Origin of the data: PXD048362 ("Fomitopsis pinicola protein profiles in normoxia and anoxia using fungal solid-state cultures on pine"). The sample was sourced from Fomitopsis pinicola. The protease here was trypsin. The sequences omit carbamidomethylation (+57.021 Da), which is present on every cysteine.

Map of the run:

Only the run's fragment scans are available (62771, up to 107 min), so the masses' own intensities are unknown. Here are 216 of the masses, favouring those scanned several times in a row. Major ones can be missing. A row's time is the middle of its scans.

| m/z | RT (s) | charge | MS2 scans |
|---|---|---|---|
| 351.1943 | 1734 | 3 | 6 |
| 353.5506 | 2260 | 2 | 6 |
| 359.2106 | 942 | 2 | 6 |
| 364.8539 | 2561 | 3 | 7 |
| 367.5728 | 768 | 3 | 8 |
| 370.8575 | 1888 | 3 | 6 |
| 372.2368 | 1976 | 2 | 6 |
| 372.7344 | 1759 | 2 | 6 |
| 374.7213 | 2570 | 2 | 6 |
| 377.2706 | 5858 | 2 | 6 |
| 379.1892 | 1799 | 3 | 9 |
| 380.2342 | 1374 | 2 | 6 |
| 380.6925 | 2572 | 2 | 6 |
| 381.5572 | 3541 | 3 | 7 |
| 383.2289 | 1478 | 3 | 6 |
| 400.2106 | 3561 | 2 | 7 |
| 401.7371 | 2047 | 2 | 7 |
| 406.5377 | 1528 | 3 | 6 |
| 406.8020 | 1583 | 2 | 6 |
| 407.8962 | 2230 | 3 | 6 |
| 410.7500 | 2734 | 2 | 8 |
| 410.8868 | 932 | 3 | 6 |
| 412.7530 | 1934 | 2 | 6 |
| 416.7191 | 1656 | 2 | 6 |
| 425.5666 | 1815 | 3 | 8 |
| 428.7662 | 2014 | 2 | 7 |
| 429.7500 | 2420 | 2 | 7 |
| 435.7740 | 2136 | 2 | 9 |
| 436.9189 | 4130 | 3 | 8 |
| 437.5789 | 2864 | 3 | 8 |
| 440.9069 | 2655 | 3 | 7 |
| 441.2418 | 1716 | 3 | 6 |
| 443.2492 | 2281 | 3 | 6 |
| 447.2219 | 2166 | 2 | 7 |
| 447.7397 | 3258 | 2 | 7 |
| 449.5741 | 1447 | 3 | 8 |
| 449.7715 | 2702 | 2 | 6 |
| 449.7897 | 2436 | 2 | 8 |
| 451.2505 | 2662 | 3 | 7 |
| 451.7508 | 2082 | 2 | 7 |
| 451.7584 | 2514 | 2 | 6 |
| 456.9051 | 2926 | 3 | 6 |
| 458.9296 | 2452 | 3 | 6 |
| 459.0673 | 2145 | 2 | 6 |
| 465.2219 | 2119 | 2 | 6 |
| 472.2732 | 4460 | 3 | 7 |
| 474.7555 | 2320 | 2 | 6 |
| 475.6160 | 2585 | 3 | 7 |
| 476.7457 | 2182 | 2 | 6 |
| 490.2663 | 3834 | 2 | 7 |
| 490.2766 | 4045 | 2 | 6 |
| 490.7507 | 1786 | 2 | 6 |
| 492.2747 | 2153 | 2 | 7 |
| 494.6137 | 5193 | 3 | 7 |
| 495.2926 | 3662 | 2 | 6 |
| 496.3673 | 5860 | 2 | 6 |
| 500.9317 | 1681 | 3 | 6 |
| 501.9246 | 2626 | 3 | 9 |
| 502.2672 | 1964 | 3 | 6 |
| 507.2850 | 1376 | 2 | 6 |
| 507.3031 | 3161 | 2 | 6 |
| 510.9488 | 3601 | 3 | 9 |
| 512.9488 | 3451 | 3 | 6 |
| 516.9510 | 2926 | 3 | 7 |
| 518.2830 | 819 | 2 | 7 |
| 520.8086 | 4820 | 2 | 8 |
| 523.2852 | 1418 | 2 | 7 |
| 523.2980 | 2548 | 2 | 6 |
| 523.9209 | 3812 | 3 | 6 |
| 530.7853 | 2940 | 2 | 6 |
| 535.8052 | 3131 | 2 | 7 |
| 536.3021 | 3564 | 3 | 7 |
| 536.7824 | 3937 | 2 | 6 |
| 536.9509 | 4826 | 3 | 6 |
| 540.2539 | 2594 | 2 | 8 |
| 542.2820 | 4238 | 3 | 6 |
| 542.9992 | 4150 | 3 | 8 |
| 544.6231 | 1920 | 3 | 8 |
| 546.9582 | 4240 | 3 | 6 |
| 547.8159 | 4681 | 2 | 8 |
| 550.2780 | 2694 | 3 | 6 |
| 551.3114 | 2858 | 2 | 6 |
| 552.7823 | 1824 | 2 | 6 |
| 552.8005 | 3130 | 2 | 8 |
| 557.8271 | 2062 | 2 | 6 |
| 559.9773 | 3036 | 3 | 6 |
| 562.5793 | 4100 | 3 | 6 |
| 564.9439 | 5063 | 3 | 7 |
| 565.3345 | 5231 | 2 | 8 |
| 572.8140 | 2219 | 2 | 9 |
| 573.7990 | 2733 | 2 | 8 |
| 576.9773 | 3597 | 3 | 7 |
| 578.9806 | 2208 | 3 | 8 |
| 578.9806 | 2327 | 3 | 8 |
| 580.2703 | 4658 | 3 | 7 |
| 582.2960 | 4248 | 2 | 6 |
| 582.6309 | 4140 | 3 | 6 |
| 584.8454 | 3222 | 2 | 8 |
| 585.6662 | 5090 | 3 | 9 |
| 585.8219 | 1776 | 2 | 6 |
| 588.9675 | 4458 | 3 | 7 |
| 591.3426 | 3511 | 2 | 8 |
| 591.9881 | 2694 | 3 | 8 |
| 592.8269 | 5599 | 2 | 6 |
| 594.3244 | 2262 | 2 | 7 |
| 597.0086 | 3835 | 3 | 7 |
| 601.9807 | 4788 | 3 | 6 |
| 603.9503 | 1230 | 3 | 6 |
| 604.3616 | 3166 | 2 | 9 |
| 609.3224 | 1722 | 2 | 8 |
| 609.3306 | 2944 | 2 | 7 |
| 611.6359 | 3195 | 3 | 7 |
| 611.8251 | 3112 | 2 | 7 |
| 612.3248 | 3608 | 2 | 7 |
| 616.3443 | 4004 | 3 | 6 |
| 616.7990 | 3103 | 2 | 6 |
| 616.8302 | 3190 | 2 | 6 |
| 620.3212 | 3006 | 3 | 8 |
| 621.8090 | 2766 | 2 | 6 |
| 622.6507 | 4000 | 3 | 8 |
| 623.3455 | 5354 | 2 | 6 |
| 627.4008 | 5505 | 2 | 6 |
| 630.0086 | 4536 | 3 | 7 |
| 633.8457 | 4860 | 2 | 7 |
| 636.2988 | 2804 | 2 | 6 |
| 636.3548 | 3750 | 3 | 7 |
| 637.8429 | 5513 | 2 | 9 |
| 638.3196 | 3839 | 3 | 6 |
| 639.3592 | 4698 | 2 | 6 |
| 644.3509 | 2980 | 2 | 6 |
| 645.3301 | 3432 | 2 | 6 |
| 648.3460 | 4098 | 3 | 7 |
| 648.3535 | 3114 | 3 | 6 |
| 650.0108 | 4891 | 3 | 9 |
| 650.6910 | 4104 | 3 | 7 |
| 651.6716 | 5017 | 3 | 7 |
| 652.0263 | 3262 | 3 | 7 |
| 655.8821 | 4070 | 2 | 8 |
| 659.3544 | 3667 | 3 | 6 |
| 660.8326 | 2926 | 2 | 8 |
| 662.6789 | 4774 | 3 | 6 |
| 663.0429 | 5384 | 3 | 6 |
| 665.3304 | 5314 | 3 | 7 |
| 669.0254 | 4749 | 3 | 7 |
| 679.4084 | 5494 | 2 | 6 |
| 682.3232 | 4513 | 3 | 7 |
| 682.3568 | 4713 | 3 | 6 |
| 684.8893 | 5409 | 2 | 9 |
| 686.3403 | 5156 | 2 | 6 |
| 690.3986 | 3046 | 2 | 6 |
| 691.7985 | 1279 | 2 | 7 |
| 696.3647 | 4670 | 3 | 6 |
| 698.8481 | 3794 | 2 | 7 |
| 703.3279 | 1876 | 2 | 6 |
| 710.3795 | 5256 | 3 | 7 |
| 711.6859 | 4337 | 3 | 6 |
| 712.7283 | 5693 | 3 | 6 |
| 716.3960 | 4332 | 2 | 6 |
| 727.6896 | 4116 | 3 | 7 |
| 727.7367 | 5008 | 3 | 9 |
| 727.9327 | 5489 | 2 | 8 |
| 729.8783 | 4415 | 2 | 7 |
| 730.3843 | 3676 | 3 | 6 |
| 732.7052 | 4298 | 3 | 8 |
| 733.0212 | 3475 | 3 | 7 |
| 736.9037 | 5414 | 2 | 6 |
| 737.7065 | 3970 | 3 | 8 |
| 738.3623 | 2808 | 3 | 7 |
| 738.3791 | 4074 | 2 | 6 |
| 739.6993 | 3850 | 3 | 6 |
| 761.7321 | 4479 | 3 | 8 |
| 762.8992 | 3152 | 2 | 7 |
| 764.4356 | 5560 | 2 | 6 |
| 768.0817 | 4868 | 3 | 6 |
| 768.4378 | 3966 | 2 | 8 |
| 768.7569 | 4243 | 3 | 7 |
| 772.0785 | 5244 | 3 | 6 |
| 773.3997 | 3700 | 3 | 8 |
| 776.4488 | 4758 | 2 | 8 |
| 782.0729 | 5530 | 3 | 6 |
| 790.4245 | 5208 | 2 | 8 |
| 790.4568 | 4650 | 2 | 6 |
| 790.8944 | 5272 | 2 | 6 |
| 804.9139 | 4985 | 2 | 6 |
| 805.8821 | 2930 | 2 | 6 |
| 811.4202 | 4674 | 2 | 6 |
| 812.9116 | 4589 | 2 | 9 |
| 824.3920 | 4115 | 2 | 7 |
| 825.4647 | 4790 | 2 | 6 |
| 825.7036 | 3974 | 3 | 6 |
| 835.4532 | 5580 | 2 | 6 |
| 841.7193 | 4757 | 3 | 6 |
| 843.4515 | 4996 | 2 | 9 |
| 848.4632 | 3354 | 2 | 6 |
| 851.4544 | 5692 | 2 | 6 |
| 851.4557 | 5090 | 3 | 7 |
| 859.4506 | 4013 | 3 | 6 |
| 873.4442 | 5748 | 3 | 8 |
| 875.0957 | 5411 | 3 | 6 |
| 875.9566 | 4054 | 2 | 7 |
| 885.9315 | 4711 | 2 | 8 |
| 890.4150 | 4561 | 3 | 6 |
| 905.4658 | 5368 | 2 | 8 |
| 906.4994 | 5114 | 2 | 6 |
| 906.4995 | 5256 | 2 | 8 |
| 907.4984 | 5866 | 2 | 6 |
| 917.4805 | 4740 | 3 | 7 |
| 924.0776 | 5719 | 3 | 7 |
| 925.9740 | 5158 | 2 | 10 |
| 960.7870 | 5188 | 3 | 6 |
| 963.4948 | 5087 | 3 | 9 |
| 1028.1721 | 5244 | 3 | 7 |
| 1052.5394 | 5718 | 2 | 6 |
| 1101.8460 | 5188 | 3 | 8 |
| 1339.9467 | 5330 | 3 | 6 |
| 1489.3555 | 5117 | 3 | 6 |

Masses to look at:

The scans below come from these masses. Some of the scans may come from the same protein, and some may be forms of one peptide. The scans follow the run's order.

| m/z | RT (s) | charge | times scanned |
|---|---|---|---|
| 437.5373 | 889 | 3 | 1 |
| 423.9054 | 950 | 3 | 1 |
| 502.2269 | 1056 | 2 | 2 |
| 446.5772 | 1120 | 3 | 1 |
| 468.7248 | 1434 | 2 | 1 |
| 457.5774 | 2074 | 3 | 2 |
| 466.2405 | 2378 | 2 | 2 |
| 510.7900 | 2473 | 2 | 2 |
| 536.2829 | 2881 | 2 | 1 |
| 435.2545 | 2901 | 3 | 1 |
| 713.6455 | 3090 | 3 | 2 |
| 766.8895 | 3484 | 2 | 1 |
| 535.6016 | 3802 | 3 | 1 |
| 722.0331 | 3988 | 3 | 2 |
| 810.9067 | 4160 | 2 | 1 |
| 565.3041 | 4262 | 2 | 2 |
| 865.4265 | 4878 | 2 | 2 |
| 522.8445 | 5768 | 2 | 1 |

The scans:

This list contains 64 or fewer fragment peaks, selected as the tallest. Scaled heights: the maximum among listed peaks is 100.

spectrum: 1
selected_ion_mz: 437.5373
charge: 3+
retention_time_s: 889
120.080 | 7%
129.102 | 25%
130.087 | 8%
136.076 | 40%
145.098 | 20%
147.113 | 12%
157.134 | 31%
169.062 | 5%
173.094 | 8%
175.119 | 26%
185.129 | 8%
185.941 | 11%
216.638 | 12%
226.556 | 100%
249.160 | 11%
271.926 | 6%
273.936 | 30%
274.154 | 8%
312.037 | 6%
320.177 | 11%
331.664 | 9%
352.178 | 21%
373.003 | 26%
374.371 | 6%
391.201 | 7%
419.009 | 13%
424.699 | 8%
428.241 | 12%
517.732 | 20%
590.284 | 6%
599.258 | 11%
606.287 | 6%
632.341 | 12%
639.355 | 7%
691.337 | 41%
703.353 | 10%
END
Putative peptide: LYADADDDTRR (confidence 99%)
Ions assigned: immonium Y at 136.076, y1 at 175.119, y3++ at 216.638, a2 at 249.160, y4++ at 274.154, y5++ at 331.664, y7++ at 424.699, y9++ at 517.732, y10++ at 599.258

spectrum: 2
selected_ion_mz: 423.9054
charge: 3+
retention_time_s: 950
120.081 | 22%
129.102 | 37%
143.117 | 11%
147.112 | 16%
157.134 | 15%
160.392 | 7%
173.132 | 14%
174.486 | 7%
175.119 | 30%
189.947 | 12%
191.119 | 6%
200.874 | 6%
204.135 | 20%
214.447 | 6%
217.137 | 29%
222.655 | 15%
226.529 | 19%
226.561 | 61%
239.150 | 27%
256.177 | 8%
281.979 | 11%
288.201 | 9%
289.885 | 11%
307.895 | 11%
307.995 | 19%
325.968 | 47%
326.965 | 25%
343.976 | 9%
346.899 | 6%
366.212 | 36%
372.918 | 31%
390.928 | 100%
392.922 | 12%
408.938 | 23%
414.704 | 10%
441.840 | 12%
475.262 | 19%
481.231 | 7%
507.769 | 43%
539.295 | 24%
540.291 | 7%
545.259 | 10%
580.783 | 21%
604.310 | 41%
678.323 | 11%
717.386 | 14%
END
Putative peptide: VRPADATDRLR (confidence 99%)
Ions assigned: b2-NH3++ at 120.081, y1 at 175.119, y3++ at 222.655, b2-NH3 at 239.150, b2 at 256.177, y2 at 288.201, y6++ at 366.212, y9++ at 507.769, b5 at 539.295

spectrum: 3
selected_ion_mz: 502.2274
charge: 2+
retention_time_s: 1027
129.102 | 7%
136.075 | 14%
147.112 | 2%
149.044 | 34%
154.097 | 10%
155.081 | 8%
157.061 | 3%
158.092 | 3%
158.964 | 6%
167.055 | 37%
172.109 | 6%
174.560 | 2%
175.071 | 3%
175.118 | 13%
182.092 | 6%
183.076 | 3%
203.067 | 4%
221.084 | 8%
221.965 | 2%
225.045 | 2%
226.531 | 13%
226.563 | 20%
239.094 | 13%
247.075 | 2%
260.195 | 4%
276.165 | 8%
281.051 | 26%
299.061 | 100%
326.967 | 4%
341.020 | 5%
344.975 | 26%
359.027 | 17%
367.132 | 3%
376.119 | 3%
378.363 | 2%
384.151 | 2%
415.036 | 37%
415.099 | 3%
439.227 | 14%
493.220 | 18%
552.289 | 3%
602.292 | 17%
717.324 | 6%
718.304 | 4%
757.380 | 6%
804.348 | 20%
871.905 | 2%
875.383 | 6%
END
Putative peptide: QASDYYTR (confidence 99%)
Ions assigned: immonium Y at 136.075, y1-NH3 at 158.092, a2 at 172.109, y1 at 175.118, b2-H2O at 182.092, b2-NH3 at 183.076, y2 at 276.165, b4-H2O at 384.151, y3 at 439.227, p-H2O++ at 493.220, y4 at 602.292, y5 at 717.324, y6 at 804.348, y7 at 875.383

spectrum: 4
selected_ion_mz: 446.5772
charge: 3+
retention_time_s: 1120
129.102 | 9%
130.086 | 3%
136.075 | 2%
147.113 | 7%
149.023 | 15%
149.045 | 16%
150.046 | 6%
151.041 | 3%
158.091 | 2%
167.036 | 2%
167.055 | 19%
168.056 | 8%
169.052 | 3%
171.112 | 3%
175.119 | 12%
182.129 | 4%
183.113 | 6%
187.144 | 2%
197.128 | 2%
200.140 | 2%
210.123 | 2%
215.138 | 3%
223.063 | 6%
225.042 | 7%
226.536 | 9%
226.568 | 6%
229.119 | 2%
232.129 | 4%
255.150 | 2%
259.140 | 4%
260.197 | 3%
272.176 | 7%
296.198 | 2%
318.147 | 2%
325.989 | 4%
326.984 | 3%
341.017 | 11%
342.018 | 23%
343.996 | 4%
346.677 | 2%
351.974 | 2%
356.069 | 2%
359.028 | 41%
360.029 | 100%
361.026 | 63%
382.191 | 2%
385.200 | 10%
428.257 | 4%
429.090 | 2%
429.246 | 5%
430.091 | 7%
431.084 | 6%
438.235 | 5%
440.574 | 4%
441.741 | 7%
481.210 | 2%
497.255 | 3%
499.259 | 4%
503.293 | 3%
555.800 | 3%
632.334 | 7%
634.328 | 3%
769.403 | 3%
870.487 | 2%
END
Putative peptide: QVLDIHEEAKR (confidence 90%)
Ions assigned: y1-NH3 at 158.091, y1 at 175.119, a2 at 200.140, b2-H2O at 210.123, y6++ at 385.200, b4-H2O at 438.235, p-H2O+++ at 440.574, y7++ at 441.741, y8++ at 499.259, y4 at 503.293, y9++ at 555.800, y5 at 632.334, y6 at 769.403

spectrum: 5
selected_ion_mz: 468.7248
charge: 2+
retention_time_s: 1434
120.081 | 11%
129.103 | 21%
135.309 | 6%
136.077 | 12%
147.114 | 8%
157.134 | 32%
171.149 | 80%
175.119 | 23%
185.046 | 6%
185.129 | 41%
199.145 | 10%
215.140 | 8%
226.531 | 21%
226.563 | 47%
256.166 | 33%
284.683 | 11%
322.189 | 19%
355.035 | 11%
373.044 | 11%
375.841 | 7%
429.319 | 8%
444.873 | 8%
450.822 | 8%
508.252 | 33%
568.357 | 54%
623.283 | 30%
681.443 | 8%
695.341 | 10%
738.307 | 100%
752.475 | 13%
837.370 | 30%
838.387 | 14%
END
Putative peptide: VVDDGEFR (confidence 99%)
Ions assigned: immonium F at 120.081, a2 at 171.149, y1 at 175.119, b2 at 199.145, y2 at 322.189, y4 at 508.252, y5 at 623.283, y6 at 738.307, y7 at 837.370

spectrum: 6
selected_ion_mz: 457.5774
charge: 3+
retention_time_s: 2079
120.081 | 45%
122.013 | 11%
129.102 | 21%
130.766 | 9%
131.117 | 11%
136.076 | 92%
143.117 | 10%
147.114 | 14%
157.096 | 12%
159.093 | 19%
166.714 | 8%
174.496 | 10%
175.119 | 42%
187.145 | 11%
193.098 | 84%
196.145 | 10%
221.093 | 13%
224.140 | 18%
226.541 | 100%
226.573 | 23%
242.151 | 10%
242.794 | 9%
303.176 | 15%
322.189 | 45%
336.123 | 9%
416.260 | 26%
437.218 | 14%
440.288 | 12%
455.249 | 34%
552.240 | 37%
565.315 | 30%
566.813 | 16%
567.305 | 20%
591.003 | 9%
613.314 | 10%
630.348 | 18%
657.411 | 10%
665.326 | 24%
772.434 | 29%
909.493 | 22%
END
Putative peptide: GYQLHDQILQR (confidence 99%)
Ions assigned: immonium Y at 136.076, y1 at 175.119, a2 at 193.098, b2 at 221.093, QL internal at 242.151, y2 at 303.176, y3 at 416.260, y7++ at 455.249, y9-H2O++ at 566.813, y9-NH3++ at 567.305, y5 at 657.411, y6 at 772.434, y7 at 909.493

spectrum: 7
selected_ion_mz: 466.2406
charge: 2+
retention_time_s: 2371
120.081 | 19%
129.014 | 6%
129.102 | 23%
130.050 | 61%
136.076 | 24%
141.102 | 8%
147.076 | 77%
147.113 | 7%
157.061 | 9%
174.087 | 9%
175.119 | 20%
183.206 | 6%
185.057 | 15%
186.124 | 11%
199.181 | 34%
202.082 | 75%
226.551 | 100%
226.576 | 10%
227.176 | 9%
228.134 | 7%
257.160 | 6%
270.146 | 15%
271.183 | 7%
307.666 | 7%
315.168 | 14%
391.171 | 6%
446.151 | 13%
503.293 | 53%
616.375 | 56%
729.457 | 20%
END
Putative peptide: none found

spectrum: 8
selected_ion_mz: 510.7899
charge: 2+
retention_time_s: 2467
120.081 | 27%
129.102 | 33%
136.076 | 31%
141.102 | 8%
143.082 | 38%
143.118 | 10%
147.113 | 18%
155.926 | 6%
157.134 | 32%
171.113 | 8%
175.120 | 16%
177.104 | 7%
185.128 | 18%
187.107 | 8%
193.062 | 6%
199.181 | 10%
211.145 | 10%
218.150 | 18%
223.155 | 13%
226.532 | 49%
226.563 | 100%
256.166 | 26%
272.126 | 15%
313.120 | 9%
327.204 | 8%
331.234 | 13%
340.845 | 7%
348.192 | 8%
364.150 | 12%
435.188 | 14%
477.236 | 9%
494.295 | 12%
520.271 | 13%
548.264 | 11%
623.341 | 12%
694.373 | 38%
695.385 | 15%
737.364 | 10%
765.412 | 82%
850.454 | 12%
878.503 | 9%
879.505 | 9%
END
Putative peptide: AAIAAEYLAK (confidence 99%)
Ions assigned: y1-H2O at 129.102, immonium Y at 136.076, b2 at 143.082, y1 at 147.113, y2 at 218.150, b3 at 256.166, AAE internal at 272.126, b4 at 327.204, y3 at 331.234, YLA internal at 348.192, AEY internal at 364.150, AAEY internal at 435.188, AEYL internal at 477.236, y4 at 494.295, y5 at 623.341, y6 at 694.373, y7 at 765.412, y8 at 878.503, y8 iso1 at 879.505

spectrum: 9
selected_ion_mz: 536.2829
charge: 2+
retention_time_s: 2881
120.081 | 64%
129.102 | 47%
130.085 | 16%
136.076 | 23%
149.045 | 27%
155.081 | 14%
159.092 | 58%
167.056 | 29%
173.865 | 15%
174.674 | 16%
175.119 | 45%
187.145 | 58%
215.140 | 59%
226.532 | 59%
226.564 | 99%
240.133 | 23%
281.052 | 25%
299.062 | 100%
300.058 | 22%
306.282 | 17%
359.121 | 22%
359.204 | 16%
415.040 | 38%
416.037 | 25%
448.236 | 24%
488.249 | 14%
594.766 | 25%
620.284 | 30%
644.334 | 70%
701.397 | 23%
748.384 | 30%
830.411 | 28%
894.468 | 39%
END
Putative peptide: no confident match

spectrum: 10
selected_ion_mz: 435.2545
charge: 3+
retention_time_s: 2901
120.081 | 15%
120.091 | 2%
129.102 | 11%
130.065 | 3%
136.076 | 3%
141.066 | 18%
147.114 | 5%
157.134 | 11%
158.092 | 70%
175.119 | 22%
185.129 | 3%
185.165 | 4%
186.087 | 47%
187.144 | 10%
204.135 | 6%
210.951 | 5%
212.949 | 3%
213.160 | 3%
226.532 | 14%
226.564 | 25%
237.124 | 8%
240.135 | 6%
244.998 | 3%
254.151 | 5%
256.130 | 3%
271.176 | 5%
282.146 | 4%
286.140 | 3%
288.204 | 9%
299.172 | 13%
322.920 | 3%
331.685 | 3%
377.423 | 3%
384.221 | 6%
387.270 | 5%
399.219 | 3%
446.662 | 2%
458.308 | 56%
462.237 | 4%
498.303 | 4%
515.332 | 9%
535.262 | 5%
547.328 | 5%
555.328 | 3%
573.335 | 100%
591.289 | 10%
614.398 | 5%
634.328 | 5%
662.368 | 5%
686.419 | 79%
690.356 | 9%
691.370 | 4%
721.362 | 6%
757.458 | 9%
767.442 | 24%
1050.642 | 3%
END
Putative peptide: GTRFEVVQVLR (confidence 99%)
Ions assigned: immonium F at 120.081, b2-H2O at 141.066, b3++ at 158.092, y1 at 175.119, y2-NH3 at 271.176, y2 at 288.204, y3 at 387.270, y4-NH3 at 498.303, y4 at 515.332, b5 at 591.289, y5 at 614.398, b6 at 690.356
Probable second peptide in the scan: NAIDGLIR (2+, m/z 436.25): b2 at 186.087, b3 at 299.172, y4 at 458.308, y5 at 573.335, y6 at 686.419, y7 at 757.458

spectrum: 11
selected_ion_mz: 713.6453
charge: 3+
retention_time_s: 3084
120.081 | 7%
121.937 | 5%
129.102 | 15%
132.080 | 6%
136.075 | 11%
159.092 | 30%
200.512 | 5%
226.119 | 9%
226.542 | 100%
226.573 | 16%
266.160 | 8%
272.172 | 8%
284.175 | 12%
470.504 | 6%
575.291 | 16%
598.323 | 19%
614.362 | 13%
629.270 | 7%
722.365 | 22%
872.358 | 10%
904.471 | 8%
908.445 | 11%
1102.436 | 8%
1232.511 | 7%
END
Putative peptide: NDYHVNETEEWFYQHK (confidence 90%)
Ions assigned: immonium F at 120.081, y1-H2O at 129.102, immonium Y at 136.075, immonium W at 159.092, y2-H2O at 266.160, y2 at 284.175, y4 at 575.291, b5 at 629.270, y5 at 722.365, b7 at 872.358, y6 at 908.445, b9 at 1102.436

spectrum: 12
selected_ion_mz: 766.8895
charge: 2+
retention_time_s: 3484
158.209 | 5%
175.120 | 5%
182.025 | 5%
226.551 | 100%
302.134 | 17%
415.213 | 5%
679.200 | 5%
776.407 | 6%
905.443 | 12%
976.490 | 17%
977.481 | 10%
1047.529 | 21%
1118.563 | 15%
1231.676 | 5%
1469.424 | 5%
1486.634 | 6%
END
Putative peptide: SDVLAAAETSLYHR (confidence 99%)
Ions assigned: y1 at 175.120, b3 at 302.134, b4 at 415.213, y6 at 776.407, y7 at 905.443, y8 at 976.490, y9 at 1047.529, y10 at 1118.563

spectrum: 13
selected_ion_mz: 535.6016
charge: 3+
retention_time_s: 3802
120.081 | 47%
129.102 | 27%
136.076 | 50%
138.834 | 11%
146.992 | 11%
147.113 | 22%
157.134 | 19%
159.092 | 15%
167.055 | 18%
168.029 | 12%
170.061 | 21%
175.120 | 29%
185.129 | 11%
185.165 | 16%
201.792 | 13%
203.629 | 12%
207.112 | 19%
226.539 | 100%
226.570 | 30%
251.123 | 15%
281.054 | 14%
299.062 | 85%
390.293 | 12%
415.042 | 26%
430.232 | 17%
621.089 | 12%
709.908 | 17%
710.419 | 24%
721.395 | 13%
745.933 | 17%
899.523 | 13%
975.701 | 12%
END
Putative peptide: not identified

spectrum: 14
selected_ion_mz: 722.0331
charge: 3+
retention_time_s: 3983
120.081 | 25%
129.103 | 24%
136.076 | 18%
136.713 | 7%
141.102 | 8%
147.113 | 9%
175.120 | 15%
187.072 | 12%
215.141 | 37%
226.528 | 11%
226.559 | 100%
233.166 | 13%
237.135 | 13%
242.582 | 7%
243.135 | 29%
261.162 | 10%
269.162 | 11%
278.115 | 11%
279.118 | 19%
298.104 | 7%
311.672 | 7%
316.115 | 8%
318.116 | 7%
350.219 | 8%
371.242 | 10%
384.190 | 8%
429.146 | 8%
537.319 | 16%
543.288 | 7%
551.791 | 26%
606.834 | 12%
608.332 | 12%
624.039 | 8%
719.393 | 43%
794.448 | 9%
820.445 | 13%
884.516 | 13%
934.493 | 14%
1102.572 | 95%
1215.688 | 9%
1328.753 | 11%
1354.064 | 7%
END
Putative peptide: IEEGEMFLLPANTPHNPVR (confidence 99%)
Ions assigned: immonium F at 120.081, y1 at 175.120, EG internal at 187.072, a2 at 215.141, FL-CO internal at 233.166, b2 at 243.135, FL internal at 261.162, MF internal at 279.118, EEG-H2O internal at 298.104, y5++ at 311.672, EEG internal at 316.115, y3 at 371.242, PANT internal at 384.190, y10-NH3++ at 543.288, y10++ at 551.791, y11++ at 608.332, y6 at 719.393, y7 at 820.445, y8 at 934.493, y10 at 1102.572, y12 at 1328.753

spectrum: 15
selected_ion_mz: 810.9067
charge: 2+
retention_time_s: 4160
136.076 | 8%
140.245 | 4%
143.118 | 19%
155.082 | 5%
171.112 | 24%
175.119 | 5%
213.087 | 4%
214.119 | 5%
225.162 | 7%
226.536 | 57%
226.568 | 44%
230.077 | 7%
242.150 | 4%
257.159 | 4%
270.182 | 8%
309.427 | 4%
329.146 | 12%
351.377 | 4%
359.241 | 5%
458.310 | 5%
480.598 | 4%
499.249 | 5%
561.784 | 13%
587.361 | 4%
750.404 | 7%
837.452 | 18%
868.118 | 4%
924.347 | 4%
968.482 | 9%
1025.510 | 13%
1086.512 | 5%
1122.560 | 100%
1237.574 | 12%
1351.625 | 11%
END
Putative peptide: GLVNDPGMSYEVLAR (confidence 99%)
Ions assigned: immonium Y at 136.076, a2 at 143.118, PG internal at 155.082, b2 at 171.112, y1 at 175.119, DP internal at 213.087, VN internal at 214.119, ND internal at 230.077, b3 at 270.182, VND internal at 329.146, y3 at 359.241, y4 at 458.310, b5 at 499.249, y10++ at 561.784, y5 at 587.361, y6 at 750.404, y7 at 837.452, y8 at 968.482, y9 at 1025.510, y10 at 1122.560, y11 at 1237.574, y12 at 1351.625

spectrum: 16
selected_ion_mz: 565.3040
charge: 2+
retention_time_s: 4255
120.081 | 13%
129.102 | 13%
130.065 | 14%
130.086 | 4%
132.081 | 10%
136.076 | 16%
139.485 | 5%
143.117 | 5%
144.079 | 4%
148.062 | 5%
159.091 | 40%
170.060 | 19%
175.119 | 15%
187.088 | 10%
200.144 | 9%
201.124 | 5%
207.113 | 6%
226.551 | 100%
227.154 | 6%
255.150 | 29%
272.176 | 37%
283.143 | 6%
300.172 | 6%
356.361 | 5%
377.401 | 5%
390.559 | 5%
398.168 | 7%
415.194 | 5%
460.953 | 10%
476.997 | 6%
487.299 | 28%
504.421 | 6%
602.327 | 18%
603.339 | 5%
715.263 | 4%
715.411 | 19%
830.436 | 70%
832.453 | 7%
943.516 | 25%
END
Putative peptide: WLDLDAAVAR (confidence 99%)
Ions assigned: immonium W at 159.091, y1 at 175.119, a2 at 272.176, b2 at 300.172, b3 at 415.194, y5 at 487.299, y6 at 602.327, y7 at 715.411, y8 at 830.436, y9 at 943.516

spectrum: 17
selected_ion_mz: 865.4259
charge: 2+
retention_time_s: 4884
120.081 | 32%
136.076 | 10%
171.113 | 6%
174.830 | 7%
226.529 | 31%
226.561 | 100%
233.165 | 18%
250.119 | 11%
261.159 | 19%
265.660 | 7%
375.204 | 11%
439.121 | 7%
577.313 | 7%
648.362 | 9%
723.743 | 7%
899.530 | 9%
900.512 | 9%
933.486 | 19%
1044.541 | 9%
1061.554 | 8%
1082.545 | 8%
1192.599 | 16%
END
Putative peptide: FLNYMQGLDTTLGEK (confidence 90%)
Ions assigned: immonium F at 120.081, immonium Y at 136.076, GL internal at 171.113, a2 at 233.165, b2 at 261.159, b3 at 375.204, y6 at 648.362, y9 at 933.486, y10-NH3 at 1044.541, y10 at 1061.554, y11 at 1192.599

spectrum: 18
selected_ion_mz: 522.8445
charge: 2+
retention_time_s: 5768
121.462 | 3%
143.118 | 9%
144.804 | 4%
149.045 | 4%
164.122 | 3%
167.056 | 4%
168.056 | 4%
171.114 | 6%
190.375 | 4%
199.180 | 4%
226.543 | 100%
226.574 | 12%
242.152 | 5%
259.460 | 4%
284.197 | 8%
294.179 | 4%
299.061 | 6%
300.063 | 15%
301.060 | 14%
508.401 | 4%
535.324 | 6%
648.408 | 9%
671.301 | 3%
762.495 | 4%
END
Putative peptide: GLLLIGAIFK (confidence 99%)
Ions assigned: a2 at 143.118, b2 at 171.114, b3 at 284.197, y2 at 294.179, y5 at 535.324, y6 at 648.408

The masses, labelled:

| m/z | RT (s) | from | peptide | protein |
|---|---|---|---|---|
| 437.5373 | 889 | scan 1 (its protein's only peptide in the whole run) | LYADADDDTRR | SGS-domain-containing protein (A0A165MEY7) (rests on one peptide) |
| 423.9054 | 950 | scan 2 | VRPADATDRLR | BNA1 |
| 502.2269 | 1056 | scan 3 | QASDYYTR | RRM domain-containing protein (S8E0B1) |
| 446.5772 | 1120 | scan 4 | QVLDIHEEAKR | RRM domain-containing protein (S8E0B1) |
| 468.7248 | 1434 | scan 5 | VVDDGEFR | BNA1 |
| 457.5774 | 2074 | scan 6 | GYQLHDQILQR | RRM domain-containing protein (S8E0B1) |
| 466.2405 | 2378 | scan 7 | unassigned | - |
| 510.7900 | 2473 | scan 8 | AAIAAEYLAK | RRM domain-containing protein (S8E0B1) |
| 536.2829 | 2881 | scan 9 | unassigned | - |
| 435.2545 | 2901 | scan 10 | GTRFEVVQVLR | DnaJ-domain-containing protein (A0A165NSK7) |
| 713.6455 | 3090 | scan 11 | NDYHVNETEEWFYQHK | BNA1 |
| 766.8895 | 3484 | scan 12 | SDVLAAAETSLYHR | Uncharacterized protein (S8F960) |
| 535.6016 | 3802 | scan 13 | unassigned | - |
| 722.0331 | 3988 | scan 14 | IEEGEMFLLPANTPHNPVR | BNA1 |
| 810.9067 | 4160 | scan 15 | GLVNDPGMSYEVLAR | Uncharacterized protein (S8F960) |
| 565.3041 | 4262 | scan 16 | WLDLDAAVAR | Uncharacterized protein (S8F960) |
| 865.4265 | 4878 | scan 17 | FLNYMQGLDTTLGEK | RRM domain-containing protein (S8E0B1) |
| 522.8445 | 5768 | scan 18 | GLLLIGAIFK | DnaJ-domain-containing protein (A0A165NSK7) |

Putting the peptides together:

- Scans 2, 5, 11 and 14: 4 peptides of 3-hydroxyanthranilate 3,4-dioxygenase (BNA1, A0A165KIF0, Daedalea quercina). These scans cover residues 47-62, 69-76, 80-98 and 110-120 of its 174 residues.
- Scans 3, 4, 6, 8 and 17: 5 peptides of RRM domain-containing protein (FOMPIDRAFT_1024540, S8E0B1, Fomitopsis schrenkii). These scans cover residues 98-118, 132-146, 181-188 and 208-218 of its 257 residues.
- Scans 10 and 18: 2 peptides of DnaJ-domain-containing protein (DAEQUDRAFT_729164, A0A165NSK7, Daedalea quercina). These scans cover residues 399-409 and 432-441 of its 514 residues.
- Scans 12, 15 and 16: 3 peptides of Uncharacterized protein (FOMPIDRAFT_124342, S8F960, Fomitopsis schrenkii). These scans cover residues 170-179, 245-259 and 662-675 of its 842 residues.